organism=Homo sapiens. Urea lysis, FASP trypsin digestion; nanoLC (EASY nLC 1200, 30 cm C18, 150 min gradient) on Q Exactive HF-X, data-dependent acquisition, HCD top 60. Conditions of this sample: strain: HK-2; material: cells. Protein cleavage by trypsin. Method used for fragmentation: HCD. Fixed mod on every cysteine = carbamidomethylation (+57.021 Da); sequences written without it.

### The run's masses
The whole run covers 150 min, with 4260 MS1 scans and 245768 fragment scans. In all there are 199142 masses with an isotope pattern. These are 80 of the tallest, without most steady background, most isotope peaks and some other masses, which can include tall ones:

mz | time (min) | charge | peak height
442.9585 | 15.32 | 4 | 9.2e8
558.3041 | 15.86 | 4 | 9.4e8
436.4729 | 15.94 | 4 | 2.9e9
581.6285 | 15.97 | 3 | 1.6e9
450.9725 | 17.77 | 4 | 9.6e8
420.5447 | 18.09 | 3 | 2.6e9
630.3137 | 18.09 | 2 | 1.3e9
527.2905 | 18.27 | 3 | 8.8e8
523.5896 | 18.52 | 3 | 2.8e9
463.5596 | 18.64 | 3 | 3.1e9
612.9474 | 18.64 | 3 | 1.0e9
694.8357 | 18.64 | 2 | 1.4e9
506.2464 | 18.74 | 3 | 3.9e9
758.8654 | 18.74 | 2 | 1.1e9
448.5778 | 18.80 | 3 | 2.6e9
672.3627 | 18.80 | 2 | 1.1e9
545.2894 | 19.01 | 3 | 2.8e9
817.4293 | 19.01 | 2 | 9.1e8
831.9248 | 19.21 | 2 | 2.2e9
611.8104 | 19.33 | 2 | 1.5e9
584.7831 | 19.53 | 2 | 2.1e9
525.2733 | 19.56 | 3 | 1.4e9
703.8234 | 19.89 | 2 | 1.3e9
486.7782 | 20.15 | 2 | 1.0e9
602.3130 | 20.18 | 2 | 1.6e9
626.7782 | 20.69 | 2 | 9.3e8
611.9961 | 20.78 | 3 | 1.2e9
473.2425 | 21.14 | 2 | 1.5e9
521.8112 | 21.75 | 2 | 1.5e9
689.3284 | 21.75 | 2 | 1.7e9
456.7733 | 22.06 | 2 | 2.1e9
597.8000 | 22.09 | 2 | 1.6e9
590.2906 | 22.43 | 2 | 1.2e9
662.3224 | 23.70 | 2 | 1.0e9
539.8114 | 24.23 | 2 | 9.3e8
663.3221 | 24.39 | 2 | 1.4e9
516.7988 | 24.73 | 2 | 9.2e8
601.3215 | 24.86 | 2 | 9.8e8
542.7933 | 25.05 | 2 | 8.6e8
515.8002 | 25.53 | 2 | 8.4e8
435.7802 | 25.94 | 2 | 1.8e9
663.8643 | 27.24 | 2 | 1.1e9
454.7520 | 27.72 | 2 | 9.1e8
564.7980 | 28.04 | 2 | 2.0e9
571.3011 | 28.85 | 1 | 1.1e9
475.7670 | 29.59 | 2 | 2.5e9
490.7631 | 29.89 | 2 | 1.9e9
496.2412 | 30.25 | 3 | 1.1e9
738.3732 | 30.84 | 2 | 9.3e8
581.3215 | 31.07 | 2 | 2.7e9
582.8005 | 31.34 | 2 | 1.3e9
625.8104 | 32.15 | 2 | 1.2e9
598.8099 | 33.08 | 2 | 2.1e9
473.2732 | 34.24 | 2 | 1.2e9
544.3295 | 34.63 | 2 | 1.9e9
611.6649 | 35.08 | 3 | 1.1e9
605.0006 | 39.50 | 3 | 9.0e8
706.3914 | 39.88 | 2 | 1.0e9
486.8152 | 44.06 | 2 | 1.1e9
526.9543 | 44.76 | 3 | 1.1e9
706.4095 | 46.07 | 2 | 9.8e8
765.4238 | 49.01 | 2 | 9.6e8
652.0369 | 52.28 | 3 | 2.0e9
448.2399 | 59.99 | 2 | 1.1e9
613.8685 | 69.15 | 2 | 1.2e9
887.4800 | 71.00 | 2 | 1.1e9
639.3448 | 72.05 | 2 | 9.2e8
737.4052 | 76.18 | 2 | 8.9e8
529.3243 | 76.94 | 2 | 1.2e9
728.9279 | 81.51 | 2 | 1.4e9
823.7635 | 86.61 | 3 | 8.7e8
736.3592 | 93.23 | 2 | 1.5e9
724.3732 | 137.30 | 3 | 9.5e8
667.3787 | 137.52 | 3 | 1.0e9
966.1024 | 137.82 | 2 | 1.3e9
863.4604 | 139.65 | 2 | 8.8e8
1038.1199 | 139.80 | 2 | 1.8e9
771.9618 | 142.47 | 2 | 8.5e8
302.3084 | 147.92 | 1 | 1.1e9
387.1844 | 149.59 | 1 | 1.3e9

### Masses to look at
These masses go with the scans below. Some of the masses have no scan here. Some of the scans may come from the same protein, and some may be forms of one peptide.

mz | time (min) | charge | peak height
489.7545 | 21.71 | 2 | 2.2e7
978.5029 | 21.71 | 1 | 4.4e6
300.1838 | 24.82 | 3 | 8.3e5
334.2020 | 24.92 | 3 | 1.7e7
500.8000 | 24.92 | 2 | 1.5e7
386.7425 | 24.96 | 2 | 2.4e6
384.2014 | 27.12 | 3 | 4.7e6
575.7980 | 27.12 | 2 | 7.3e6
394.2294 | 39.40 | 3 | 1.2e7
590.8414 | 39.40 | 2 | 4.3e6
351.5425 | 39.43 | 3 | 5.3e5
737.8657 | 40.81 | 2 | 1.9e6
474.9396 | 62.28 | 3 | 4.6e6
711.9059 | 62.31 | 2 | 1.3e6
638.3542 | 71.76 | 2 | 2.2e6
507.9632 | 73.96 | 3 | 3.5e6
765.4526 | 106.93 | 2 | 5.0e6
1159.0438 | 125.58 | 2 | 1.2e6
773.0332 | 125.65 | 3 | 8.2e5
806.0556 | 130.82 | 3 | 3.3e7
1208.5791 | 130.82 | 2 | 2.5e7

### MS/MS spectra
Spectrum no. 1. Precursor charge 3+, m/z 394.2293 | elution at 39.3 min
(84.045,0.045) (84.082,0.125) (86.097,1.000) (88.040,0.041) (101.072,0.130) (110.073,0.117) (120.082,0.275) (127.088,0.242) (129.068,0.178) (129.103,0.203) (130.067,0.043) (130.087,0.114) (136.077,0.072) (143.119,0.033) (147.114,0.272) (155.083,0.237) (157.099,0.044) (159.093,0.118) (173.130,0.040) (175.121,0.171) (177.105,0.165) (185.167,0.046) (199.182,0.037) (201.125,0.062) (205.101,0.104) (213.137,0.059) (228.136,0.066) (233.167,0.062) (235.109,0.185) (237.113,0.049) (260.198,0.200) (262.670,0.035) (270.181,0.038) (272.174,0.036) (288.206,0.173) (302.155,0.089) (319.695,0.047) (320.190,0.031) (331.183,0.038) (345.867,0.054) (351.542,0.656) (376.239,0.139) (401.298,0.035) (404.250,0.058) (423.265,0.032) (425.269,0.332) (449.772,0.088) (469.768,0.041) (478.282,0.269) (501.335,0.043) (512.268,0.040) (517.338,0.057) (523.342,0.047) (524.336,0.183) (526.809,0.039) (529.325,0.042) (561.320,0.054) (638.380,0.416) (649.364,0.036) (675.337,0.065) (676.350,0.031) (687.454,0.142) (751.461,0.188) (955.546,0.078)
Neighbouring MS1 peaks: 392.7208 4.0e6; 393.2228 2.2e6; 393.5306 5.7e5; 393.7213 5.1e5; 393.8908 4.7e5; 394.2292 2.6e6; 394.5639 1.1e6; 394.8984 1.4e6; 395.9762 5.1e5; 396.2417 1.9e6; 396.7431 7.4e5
Possible peptides:
- AGPGFINVHLR | 0.99
From: Arginine--tRNA ligase, cytoplasmic (RARS1, P54136)
Matched peaks:
* 86.097 = imm(L/I)
* 101.072 = a2
* 110.073 = imm(H)
* 120.082 = imm(F)
* 127.088 = internal GP-CO
* 129.068 = b2
* 155.083 = internal GP
* 175.121 = y1
* 177.105 = internal GF-CO
* 205.101 = internal GF
* 213.137 = y3++
* 228.136 = internal IN
* 262.670 = y4++
* 288.206 = y2
* 302.155 = internal PGF
* 319.695 = y5++
* 351.542 = y9+++
* 376.239 = y6++
* 425.269 = y3
* 449.772 = y7++
* 469.768 = y8-NH3++
* 478.282 = y8++
* 524.336 = y4
* 526.809 = y9++
* 638.380 = y5
* 751.461 = y6

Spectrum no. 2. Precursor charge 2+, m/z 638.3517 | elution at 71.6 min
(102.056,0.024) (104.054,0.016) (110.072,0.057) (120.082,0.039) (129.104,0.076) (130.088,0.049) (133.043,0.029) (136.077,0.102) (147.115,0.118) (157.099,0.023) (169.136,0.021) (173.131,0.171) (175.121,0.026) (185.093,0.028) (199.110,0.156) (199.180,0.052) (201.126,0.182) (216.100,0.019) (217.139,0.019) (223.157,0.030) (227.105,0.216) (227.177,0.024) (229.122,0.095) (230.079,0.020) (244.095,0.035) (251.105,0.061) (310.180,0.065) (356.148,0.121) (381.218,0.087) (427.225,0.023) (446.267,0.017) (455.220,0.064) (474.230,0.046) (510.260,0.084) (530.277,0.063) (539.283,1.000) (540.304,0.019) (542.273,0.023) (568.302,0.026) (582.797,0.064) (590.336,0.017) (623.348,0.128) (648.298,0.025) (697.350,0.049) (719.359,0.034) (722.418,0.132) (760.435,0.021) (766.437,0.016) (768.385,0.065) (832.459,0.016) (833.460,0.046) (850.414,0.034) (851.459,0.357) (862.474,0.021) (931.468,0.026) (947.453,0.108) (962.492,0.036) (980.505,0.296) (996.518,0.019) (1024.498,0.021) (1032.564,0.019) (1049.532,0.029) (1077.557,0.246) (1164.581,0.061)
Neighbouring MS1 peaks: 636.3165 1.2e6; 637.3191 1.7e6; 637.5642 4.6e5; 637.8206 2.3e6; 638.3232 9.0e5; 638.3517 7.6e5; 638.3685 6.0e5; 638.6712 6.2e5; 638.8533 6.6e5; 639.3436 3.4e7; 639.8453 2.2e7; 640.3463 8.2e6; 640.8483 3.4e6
Possible peptides:
- LLCEAVAAVMAK | 0.25
From: Arginine--tRNA ligase, cytoplasmic (RARS1, P54136), if the peptide is right
Matched peaks:
* 102.056 = imm(E)
* 104.054 = imm(M)
* 129.104 = y1-H2O
* 130.088 = y1-NH3
* 133.043 = imm(C(cam))
* 147.115 = y1
* 199.180 = a2
* 201.126 = y2-NH3
* 227.177 = b2
* 590.336 = y6
* 760.435 = y8
* 1049.532 = y10

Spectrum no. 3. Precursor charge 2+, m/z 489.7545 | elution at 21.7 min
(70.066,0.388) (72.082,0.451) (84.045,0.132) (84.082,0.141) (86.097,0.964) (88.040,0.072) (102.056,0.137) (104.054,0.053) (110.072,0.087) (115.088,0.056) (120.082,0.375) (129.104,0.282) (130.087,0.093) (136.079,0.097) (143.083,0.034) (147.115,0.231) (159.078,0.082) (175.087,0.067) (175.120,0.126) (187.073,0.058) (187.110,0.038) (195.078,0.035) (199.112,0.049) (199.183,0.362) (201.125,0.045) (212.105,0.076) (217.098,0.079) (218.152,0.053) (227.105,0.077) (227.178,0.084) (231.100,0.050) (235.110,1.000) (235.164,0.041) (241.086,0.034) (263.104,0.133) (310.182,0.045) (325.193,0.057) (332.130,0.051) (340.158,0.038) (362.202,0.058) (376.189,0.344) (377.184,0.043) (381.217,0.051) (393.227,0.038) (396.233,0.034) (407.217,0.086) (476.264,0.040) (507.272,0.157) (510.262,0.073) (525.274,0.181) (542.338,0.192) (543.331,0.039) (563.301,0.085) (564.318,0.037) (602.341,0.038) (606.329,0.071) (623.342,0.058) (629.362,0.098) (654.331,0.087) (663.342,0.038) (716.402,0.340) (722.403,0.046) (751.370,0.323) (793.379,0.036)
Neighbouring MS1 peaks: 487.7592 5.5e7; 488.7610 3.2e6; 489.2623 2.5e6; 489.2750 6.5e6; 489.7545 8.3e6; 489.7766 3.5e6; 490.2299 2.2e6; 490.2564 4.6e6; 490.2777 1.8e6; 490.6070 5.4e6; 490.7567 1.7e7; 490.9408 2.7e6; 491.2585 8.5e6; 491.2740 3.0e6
Possible peptides:
- DFSSPNIAK | 0.99
From: Arginine--tRNA ligase, cytoplasmic (RARS1, P54136)
Matched peaks:
* 70.066 = imm(P)
* 84.082 = imm(K-NH3)
* 86.097 = imm(L/I)
* 88.040 = a1
* 120.082 = imm(F)
* 129.104 = y1-H2O
* 130.087 = y1-NH3
* 147.115 = y1
* 201.125 = y2-NH3
* 212.105 = internal PN
* 218.152 = y2
* 235.110 = a2
* 263.104 = b2
* 325.193 = internal PNI
* 332.130 = b3-H2O
* 542.338 = y5
* 629.362 = y6
* 716.402 = y7

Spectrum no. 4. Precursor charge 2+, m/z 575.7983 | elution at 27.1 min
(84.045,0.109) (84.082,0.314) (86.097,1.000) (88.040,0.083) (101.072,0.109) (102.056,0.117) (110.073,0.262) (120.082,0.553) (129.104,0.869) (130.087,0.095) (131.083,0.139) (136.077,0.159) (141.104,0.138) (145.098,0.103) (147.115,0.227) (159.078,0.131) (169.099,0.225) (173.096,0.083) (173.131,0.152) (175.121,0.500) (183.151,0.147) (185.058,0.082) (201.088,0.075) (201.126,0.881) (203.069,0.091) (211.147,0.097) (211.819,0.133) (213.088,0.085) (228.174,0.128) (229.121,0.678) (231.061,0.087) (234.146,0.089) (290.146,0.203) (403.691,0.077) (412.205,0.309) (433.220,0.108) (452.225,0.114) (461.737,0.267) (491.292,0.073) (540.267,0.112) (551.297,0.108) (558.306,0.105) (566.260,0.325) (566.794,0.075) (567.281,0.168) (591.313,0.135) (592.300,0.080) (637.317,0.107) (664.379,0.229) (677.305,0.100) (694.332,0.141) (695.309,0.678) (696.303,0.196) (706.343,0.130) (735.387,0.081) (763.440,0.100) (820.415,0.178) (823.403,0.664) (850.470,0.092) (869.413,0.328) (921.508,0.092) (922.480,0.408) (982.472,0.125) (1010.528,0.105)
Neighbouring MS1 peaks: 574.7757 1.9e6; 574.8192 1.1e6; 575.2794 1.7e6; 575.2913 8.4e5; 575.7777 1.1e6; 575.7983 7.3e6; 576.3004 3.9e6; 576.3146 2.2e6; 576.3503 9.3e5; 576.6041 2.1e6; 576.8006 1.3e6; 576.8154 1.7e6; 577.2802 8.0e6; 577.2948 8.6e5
Possible peptides:
- DIVKEFEDR | 0.99
From: Arginine--tRNA ligase, cytoplasmic (RARS1, P54136)
Matched peaks:
* 84.045 = imm(E-H2O)
* 84.082 = imm(K-NH3)
* 86.097 = imm(L/I)
* 88.040 = a1
* 102.056 = imm(E)
* 120.082 = imm(F)
* 175.121 = y1
* 201.126 = a2
* 228.174 = internal VK
* 229.121 = b2
* 290.146 = y2
* 403.691 = y6-NH3++
* 412.205 = y6++
* 461.737 = y7++
* 566.260 = y4
* 566.794 = parent-H2O++
* 567.281 = parent-NH3++
* 677.305 = y5-H2O
* 695.309 = y5
* 823.403 = y6
* 922.480 = y7

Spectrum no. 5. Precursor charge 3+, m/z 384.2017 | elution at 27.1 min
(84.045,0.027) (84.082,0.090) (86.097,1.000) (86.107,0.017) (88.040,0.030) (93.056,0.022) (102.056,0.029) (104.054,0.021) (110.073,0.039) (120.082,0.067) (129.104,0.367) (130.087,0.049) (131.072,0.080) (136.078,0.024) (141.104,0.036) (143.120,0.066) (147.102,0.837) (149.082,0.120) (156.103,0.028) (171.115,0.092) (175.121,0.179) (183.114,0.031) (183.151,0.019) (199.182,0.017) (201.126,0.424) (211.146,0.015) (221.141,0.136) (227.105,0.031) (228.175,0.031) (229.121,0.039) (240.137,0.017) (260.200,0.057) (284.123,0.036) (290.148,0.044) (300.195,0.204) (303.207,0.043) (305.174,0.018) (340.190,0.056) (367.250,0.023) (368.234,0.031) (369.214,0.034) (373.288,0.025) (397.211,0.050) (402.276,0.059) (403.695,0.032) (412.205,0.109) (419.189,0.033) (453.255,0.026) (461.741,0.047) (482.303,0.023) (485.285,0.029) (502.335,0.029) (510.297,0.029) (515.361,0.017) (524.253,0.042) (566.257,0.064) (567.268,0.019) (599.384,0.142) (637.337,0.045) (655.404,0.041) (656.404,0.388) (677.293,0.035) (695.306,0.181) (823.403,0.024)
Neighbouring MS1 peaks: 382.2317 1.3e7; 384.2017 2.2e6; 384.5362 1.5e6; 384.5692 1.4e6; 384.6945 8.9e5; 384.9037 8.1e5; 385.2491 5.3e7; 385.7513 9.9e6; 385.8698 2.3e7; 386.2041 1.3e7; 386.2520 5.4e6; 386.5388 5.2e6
The same neutral mass as scan 4, at another charge and at about the same time. The peaks in common include that scan's b2, y1, y2, y4, y5, y6, y6++ and y7++.
Possible peptides:
- DIVKEFEDR | 0.99
From: Arginine--tRNA ligase, cytoplasmic (RARS1, P54136)
Matched peaks:
* 84.045 = imm(E-H2O)
* 84.082 = imm(K-NH3)
* 86.097 = imm(L/I)
* 88.040 = a1
* 102.056 = imm(E)
* 120.082 = imm(F)
* 175.121 = y1
* 201.126 = a2
* 228.175 = internal VK
* 229.121 = b2
* 290.148 = y2
* 300.195 = a3
* 403.695 = y6-NH3++
* 412.205 = y6++
* 419.189 = y3
* 461.741 = y7++
* 566.257 = y4
* 677.293 = y5-H2O
* 695.306 = y5
* 823.403 = y6

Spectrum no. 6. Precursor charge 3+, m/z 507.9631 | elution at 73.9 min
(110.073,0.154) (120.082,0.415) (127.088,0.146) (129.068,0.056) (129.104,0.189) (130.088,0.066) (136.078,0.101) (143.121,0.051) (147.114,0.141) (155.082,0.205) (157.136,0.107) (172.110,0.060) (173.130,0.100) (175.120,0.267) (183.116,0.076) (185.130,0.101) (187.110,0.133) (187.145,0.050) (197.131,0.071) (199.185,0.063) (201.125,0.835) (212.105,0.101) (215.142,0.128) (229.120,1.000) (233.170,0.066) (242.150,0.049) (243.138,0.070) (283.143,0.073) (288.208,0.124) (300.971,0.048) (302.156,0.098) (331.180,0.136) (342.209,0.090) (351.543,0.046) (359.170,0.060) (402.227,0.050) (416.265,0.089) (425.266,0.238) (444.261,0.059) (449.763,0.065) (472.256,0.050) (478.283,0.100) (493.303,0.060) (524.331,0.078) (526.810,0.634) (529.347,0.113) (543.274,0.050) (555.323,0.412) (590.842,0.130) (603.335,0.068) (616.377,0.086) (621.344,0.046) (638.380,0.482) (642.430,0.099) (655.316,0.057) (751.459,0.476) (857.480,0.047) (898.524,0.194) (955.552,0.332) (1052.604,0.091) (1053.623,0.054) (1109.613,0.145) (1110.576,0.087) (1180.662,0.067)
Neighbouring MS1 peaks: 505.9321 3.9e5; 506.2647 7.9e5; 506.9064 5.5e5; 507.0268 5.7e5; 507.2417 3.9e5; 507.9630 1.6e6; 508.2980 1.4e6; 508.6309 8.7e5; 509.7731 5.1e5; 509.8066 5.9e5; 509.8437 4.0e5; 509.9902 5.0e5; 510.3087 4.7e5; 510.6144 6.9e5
Compared with scan 1, this peptide measures about 341.20 Da heavier. Recurring here: scan 1's y2, y3, y4, y5, y6, y7++, y8++ and y9++.
Possible peptides:
- VEIAGPGFINVHLR | 0.99
From: Arginine--tRNA ligase, cytoplasmic (RARS1, P54136)
Matched peaks:
* 110.073 = imm(H)
* 120.082 = imm(F)
* 127.088 = internal GP-CO
* 129.068 = internal AG
* 155.082 = internal GP
* 157.136 = internal IA-CO
* 175.120 = y1
* 185.130 = internal IA
* 201.125 = a2
* 212.105 = internal GPG
* 215.142 = internal EI-CO
* 229.120 = b2
* 242.150 = internal IAG
* 243.138 = internal EI
* 283.143 = internal AGPG
* 288.208 = y2
* 342.209 = b3
* 425.266 = y3
* 449.763 = y7++
* 478.283 = y8++
* 524.331 = y4
* 526.810 = y9++
* 555.323 = y10++
* 590.842 = y11++
* 621.344 = y5-NH3
* 638.380 = y5
* 751.459 = y6
* 898.524 = y7
* 955.552 = y8
* 1052.604 = y9
* 1109.613 = y10
* 1180.662 = y11

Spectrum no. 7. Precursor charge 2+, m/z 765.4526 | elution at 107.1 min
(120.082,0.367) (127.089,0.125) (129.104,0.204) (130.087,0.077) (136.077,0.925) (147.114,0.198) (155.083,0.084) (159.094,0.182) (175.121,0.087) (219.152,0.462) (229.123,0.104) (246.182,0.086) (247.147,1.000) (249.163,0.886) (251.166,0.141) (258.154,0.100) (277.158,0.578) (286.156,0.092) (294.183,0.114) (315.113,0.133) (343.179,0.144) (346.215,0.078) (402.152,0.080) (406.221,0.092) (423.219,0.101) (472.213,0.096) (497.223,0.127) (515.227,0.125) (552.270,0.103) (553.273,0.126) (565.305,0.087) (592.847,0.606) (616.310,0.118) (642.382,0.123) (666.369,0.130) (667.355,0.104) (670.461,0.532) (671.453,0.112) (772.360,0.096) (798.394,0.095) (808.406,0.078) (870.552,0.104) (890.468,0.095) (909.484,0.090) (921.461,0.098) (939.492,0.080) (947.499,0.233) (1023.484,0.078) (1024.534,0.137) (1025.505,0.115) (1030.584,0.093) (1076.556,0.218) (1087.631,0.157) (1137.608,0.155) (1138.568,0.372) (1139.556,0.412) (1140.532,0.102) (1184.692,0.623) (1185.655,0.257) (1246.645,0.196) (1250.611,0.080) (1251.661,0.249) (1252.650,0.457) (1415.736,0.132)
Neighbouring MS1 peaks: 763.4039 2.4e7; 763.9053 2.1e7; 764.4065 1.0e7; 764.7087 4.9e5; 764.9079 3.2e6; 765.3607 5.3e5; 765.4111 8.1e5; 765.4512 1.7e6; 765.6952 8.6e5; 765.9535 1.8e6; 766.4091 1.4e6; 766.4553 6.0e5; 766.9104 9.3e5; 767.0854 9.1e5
Possible peptides:
- VFVPGCSIPLTIVK | 0.99
From: Arginine--tRNA ligase, cytoplasmic (RARS1, P54136)
Matched peaks:
* 120.082 = imm(F)
* 129.104 = y1-H2O
* 130.087 = y1-NH3
* 147.114 = y1
* 219.152 = a2
* 246.182 = y2
* 247.147 = b2
* 346.215 = b3
* 402.152 = internal PGCS
* 592.847 = y11++
* 642.382 = y12++
* 670.461 = y6
* 939.492 = b9-H2O
* 1087.631 = y10
* 1184.692 = y11

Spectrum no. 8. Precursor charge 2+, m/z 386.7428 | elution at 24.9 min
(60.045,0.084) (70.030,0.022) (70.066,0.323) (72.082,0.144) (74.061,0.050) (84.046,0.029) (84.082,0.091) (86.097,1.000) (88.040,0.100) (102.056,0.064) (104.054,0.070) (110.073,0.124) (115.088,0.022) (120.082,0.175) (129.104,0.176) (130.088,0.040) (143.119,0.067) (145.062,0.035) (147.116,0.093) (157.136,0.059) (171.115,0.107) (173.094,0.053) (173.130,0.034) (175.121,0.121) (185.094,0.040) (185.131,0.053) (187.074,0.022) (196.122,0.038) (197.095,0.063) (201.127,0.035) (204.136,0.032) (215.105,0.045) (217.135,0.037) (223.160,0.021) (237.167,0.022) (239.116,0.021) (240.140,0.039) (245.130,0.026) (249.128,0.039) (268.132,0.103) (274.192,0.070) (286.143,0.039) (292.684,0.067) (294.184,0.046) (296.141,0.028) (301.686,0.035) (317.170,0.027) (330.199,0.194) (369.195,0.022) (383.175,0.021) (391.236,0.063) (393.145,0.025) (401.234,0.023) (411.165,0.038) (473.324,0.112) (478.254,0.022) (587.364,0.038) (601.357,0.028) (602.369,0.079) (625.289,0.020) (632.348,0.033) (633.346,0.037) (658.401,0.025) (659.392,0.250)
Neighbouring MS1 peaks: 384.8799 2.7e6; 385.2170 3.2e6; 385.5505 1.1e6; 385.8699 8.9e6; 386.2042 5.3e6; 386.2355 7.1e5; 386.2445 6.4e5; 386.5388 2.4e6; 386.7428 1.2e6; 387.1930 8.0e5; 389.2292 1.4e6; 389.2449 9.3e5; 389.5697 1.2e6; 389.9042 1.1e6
Possible peptides:
- LGEGLKR | 0.75
From: Arginine--tRNA ligase, cytoplasmic (RARS1, P54136), if the peptide is right
Matched peaks:
* 84.046 = imm(E-H2O)
* 84.082 = imm(K-NH3)
* 86.097 = imm(L/I)
* 102.056 = imm(E)
* 143.119 = a2
* 171.115 = b2
* 175.121 = y1
* 187.074 = internal GE
* 237.167 = y4++
* 292.684 = y5-H2O++
* 301.686 = y5++
* 330.199 = y6++
* 473.324 = y4
* 602.369 = y5
* 659.392 = y6

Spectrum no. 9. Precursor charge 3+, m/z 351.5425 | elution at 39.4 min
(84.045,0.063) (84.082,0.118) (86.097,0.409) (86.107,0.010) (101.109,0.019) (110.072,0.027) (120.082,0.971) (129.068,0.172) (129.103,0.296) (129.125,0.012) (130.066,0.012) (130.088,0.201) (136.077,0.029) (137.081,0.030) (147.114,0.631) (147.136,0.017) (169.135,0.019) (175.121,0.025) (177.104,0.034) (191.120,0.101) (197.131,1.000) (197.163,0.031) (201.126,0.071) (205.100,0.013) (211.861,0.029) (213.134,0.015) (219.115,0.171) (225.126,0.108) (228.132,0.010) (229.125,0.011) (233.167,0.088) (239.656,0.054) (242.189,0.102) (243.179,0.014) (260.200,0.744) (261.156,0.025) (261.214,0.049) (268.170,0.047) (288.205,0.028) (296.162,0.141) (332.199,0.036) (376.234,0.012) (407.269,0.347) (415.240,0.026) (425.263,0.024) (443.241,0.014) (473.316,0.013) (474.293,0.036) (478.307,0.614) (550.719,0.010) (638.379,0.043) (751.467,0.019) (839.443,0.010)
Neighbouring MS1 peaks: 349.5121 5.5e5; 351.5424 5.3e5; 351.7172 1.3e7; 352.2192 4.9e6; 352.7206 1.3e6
Possible peptides: unassigned

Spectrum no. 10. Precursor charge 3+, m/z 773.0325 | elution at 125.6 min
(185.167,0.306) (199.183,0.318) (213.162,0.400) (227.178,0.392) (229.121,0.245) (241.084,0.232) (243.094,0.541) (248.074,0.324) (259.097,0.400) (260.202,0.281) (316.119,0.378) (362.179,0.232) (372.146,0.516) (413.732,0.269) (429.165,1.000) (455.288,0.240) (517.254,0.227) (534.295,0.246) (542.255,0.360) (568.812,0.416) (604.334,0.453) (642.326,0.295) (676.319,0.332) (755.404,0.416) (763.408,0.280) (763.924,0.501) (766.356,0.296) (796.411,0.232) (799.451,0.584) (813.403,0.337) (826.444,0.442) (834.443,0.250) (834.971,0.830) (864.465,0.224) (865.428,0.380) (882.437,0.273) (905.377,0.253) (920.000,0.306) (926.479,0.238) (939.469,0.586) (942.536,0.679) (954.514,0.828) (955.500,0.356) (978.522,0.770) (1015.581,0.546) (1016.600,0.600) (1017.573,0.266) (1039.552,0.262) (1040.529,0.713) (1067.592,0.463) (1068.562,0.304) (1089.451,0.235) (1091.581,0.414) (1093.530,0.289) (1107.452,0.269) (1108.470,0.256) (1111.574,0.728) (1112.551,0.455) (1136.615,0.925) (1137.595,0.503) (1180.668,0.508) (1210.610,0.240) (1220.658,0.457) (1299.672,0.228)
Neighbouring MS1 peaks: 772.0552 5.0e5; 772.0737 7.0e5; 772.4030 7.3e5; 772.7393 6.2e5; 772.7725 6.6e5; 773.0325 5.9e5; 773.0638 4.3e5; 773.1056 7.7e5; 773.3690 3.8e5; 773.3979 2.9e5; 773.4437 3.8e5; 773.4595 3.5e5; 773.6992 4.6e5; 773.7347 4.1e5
Possible peptides:
- SCLGVTDDGMAVATGSWDSFLK | 0.90
From: Guanine nucleotide-binding protein G(I)/G(S)/G(T) subunit beta-2 (GNB2, P62879) (or a close relative)
Matched peaks:
* 248.074 = b2
* 260.202 = y2
* 517.254 = b5
* 865.428 = y7-NH3
* 882.437 = y7
* 905.377 = b9
* 939.469 = y8
* 1040.529 = y9
* 1089.451 = b11-H2O
* 1093.530 = y10-H2O
* 1107.452 = b11
* 1111.574 = y10
* 1210.610 = y11

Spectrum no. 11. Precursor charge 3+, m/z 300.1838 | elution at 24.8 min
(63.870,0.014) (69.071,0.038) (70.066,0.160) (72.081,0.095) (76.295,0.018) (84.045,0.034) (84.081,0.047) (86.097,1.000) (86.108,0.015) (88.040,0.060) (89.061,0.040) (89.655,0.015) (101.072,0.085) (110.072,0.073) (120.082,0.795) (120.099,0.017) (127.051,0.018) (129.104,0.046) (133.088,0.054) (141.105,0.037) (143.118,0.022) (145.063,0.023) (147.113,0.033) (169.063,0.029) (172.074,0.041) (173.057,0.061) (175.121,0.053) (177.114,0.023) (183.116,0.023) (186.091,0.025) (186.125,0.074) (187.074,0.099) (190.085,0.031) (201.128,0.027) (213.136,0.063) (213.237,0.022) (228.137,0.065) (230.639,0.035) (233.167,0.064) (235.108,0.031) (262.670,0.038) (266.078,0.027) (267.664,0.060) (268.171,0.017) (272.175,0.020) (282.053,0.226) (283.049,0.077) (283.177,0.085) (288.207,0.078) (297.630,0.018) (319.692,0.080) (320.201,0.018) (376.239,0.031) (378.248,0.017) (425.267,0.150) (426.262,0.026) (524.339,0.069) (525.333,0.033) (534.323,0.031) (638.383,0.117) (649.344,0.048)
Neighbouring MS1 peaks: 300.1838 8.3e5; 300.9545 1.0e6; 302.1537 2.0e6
Relative to scan 1, the neutral mass is about 282.14 Da lighter. The peaks in common include scan 1's y2, y3, y3++, y4, y4++, y5, y5++ and y6++.
Possible peptides:
- FINVHLR | 0.99
From: Arginine--tRNA ligase, cytoplasmic (RARS1, P54136)
Matched peaks:
* 72.081 = imm(V)
* 86.097 = imm(L/I)
* 110.072 = imm(H)
* 120.082 = imm(F)
* 175.121 = y1
* 213.136 = y3++
* 228.137 = internal IN
* 233.167 = a2
* 262.670 = y4++
* 288.207 = y2
* 319.692 = y5++
* 376.239 = y6++
* 425.267 = y3
* 524.339 = y4
* 638.383 = y5

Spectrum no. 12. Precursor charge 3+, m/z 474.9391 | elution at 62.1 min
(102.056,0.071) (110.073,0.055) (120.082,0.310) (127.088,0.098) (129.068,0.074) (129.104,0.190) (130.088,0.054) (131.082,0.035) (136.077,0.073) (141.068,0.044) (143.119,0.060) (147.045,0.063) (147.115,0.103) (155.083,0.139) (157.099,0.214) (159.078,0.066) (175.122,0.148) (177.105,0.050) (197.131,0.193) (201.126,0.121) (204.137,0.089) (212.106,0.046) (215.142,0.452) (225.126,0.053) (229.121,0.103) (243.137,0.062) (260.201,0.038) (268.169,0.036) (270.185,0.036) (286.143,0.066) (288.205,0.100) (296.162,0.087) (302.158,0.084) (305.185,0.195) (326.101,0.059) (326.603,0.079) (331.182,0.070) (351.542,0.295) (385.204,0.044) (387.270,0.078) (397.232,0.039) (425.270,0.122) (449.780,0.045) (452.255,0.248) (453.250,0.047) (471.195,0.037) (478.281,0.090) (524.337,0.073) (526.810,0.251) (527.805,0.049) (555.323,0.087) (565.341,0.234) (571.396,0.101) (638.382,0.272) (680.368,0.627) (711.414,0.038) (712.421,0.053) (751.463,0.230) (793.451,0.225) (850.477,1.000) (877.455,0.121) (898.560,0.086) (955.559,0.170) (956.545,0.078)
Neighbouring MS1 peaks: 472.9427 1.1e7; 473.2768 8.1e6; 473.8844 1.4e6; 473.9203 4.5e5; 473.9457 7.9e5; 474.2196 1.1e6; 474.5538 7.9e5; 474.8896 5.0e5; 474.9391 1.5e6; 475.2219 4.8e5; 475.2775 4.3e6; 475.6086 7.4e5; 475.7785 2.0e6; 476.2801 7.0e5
Compared with scan 6, this peptide measures about 99.07 Da lighter. Recurring here: that scan's y3, y4, y5, y6, y8, y8++, y9++ and y10++. Shifted by that mass: that scan's b3 to 243.137 (b2 here).
Possible peptides:
- EIAGPGFINVHLR | 0.99
From: Arginine--tRNA ligase, cytoplasmic (RARS1, P54136)
Matched peaks:
* 102.056 = a1
* 110.073 = imm(H)
* 120.082 = imm(F)
* 175.122 = y1
* 212.106 = internal GPG
* 215.142 = a2
* 225.126 = b2-H2O
* 243.137 = b2
* 288.205 = y2
* 296.162 = b3-H2O
* 425.270 = y3
* 478.281 = y8++
* 524.337 = y4
* 526.810 = y9++
* 555.323 = y10++
* 638.382 = y5
* 751.463 = y6
* 955.559 = y8

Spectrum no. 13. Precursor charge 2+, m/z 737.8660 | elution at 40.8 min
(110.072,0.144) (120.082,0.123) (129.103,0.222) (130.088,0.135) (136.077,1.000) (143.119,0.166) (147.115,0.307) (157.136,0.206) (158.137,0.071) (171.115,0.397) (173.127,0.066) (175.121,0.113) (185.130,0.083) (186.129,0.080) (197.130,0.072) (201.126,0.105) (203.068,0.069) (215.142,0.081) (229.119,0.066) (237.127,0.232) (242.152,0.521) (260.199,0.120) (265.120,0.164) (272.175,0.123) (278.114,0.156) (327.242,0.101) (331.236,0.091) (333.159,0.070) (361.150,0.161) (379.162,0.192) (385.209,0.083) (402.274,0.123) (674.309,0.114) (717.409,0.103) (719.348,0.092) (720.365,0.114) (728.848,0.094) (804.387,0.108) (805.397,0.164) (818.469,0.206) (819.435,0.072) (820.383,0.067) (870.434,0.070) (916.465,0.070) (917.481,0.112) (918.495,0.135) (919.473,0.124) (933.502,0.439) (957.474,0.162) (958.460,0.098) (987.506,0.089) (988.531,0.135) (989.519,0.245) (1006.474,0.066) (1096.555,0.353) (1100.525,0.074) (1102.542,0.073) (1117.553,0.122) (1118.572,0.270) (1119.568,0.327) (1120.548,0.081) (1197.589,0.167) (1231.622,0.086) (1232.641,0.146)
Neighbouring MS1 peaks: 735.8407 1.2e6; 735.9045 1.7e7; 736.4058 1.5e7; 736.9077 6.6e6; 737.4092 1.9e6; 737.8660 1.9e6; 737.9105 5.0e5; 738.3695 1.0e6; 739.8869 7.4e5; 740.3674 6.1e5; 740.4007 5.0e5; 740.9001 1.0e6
Possible peptides:
- GGYTYDTSDLAAIK | 0.99
From: Arginine--tRNA ligase, cytoplasmic (RARS1, P54136)
Matched peaks:
* 129.103 = y1-H2O
* 130.088 = y1-NH3
* 136.077 = imm(Y)
* 147.115 = y1
* 260.199 = y2
* 278.114 = b3
* 331.236 = y3
* 361.150 = b4-H2O
* 379.162 = b4
* 402.274 = y4
* 717.409 = y7
* 728.848 = parent-H2O++
* 818.469 = y8
* 916.465 = y9-NH3
* 933.502 = y9
* 1096.555 = y10
* 1197.589 = y11

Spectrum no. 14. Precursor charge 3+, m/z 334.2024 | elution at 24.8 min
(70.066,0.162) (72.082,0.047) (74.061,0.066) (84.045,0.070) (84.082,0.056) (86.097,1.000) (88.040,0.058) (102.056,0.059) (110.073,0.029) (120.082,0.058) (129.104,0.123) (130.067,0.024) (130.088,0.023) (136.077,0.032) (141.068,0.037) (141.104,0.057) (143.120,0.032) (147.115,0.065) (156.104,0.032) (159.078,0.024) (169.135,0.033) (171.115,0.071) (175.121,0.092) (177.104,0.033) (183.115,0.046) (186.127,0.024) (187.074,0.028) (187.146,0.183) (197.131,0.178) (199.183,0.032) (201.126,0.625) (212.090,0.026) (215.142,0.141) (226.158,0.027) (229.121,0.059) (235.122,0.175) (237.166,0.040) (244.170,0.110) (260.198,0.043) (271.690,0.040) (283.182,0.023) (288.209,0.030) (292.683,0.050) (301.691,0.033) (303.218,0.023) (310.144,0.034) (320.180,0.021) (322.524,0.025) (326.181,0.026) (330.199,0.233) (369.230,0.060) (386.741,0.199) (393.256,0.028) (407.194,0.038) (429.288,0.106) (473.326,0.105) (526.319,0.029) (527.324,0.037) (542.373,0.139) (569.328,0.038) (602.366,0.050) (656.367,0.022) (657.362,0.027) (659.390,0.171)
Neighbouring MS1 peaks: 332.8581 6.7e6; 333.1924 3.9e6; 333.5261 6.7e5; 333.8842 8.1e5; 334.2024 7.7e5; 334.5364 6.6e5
Possible peptides:
- DLLGEGLKR | 0.99
From: Arginine--tRNA ligase, cytoplasmic (RARS1, P54136)
Matched peaks:
* 84.045 = imm(E-H2O)
* 84.082 = imm(K-NH3)
* 86.097 = imm(L/I)
* 88.040 = a1
* 102.056 = imm(E)
* 143.120 = internal LG-CO
* 159.078 = internal GE-CO
* 171.115 = internal LG
* 175.121 = y1
* 187.074 = internal GE
* 201.126 = a2
* 229.121 = b2
* 237.166 = y4++
* 292.683 = y5-H2O++
* 301.691 = y5++
* 303.218 = y2
* 330.199 = y6++
* 386.741 = y7++
* 473.326 = y4
* 602.366 = y5
* 659.390 = y6

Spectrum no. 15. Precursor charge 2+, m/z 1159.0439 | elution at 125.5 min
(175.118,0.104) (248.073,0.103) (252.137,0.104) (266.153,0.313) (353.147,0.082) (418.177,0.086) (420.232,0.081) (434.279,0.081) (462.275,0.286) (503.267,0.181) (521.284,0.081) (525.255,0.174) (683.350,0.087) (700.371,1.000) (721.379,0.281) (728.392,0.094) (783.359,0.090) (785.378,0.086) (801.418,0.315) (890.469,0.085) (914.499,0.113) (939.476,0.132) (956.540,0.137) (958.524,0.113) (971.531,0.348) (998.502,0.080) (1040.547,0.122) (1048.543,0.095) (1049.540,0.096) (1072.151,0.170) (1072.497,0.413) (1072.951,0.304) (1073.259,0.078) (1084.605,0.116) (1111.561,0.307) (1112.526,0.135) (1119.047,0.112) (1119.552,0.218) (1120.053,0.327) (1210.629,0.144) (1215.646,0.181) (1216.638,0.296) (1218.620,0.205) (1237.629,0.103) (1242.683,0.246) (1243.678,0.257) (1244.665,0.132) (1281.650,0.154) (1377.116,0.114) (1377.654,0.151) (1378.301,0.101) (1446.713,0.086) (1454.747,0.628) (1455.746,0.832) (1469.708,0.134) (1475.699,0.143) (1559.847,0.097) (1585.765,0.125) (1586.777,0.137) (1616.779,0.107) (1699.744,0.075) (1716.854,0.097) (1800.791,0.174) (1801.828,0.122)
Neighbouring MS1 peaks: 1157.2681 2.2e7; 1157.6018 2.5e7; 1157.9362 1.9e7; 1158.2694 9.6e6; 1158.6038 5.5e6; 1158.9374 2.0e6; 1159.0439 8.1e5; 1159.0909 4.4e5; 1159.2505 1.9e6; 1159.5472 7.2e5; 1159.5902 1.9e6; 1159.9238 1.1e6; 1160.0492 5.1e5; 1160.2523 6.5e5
Same neutral mass as scan 10, in a different charge state and at about the same time. The peaks in common include that scan's b2, y10 and y11.
Possible peptides:
- SCLGVTDDGMAVATGSWDSFLK | 0.90
From: Guanine nucleotide-binding protein G(I)/G(S)/G(T) subunit beta-2 (GNB2, P62879) (or a close relative)
Matched peaks:
* 248.073 = b2
* 418.177 = b4
* 1111.561 = y10
* 1210.629 = y11
* 1281.650 = y12
* 1469.708 = y14
* 1699.744 = y16
* 1800.791 = y17

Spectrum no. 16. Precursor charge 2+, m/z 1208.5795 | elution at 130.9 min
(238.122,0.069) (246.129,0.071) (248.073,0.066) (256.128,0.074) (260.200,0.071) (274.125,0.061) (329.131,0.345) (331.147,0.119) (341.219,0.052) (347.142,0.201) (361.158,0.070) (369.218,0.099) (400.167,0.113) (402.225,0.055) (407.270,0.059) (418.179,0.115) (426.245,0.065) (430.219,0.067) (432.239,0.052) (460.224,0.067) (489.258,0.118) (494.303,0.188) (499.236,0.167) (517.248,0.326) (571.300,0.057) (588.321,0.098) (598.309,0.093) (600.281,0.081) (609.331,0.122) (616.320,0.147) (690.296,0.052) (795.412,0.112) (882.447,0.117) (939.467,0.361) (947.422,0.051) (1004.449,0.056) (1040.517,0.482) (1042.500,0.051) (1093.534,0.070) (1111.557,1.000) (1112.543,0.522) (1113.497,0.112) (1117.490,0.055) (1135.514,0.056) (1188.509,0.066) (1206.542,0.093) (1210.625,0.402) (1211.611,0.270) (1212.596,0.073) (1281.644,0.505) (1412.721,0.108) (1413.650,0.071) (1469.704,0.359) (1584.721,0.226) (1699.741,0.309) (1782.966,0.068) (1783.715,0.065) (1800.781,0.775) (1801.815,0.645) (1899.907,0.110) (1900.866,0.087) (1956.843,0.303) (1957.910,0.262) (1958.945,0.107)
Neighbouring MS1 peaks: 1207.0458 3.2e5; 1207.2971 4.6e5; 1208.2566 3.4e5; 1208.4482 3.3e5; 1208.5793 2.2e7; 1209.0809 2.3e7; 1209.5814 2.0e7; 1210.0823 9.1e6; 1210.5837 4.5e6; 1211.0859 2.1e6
Compared with scan 10, the neutral mass is about 99.07 Da heavier. The peaks in common include that scan's y2, y7, y8, y9, y10 and y11. Moved by the same mass: scan 10's b2 to 347.142 (b3 here), b5 to 616.320 (b6 here), b9 to 1004.449 (b10 here), b11 to 1206.542 (b12 here).
Possible peptides:
- VSCLGVTDDGMAVATGSWDSFLK | 0.99
From: Guanine nucleotide-binding protein G(I)/G(S)/G(T) subunit beta-2 (GNB2, P62879) (or a close relative)
Matched peaks:
* 246.129 = internal CL-CO
* 248.073 = internal SC
* 260.200 = y2
* 274.125 = internal CL
* 329.131 = b3-H2O
* 331.147 = internal CLG
* 347.142 = b3
* 361.158 = internal SCL
* 407.270 = y3
* 418.179 = internal SCLG
* 430.219 = internal CLGV
* 460.224 = b4
* 489.258 = a5
* 494.303 = y4
* 499.236 = b5-H2O
* 517.248 = b5
* 588.321 = a6
* 598.309 = b6-H2O
* 609.331 = y5
* 616.320 = b6
* 795.412 = y6
* 882.447 = y7
* 939.467 = y8
* 947.422 = b9
* 1004.449 = b10
* 1040.517 = y9
* 1093.534 = y10-H2O
* 1111.557 = y10
* 1117.490 = b11-H2O
* 1188.509 = b12-H2O
* 1206.542 = b12
* 1210.625 = y11
* 1281.644 = y12
* 1412.721 = y13
* 1899.907 = y18

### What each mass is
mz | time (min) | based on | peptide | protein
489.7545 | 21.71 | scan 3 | DFSSPNIAK | RARS1
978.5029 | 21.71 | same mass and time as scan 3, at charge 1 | DFSSPNIAK | RARS1
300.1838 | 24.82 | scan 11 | FINVHLR | RARS1
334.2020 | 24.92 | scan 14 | DLLGEGLKR | RARS1
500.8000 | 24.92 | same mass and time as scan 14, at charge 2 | DLLGEGLKR | RARS1
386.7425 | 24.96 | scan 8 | LGEGLKR (uncertain) | RARS1, if the peptide is right
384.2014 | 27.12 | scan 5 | DIVKEFEDR | RARS1
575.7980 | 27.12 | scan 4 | DIVKEFEDR | RARS1
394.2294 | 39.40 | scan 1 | AGPGFINVHLR | RARS1
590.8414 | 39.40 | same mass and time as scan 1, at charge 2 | AGPGFINVHLR | RARS1
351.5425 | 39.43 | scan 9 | unlabelled | -
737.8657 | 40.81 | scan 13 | GGYTYDTSDLAAIK | RARS1
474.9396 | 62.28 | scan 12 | EIAGPGFINVHLR | RARS1
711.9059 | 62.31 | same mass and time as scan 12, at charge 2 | EIAGPGFINVHLR | RARS1
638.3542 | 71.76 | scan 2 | LLCEAVAAVMAK (only a guess) | RARS1, if the peptide is right
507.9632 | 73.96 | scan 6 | VEIAGPGFINVHLR | RARS1
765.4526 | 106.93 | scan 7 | VFVPGCSIPLTIVK | RARS1
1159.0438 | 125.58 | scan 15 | SCLGVTDDGMAVATGSWDSFLK | GNB2 (or a close relative)
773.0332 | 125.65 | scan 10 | SCLGVTDDGMAVATGSWDSFLK | GNB2 (or a close relative)
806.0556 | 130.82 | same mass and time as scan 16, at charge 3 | VSCLGVTDDGMAVATGSWDSFLK | GNB2 (or a close relative)
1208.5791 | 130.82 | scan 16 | VSCLGVTDDGMAVATGSWDSFLK | GNB2 (or a close relative)

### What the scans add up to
- Scans 1, 3, 4, 5, 6, 7, 11, 12, 13 and 14: 9 peptides of Arginine--tRNA ligase, cytoplasmic (RARS1, P54136). These scans cover residues 154-167, 197-205, 344-352, 364-377, 380-393 and 464-472 of its 660 residues. Scans 2 and 8 may belong here too.
- Scans 10, 15 and 16: 2 peptides of Guanine nucleotide-binding protein G(I)/G(S)/G(T) subunit beta-2 (GNB2, P62879). These scans cover residues 315-337 of its 340 residues. Each could also come from a close relative.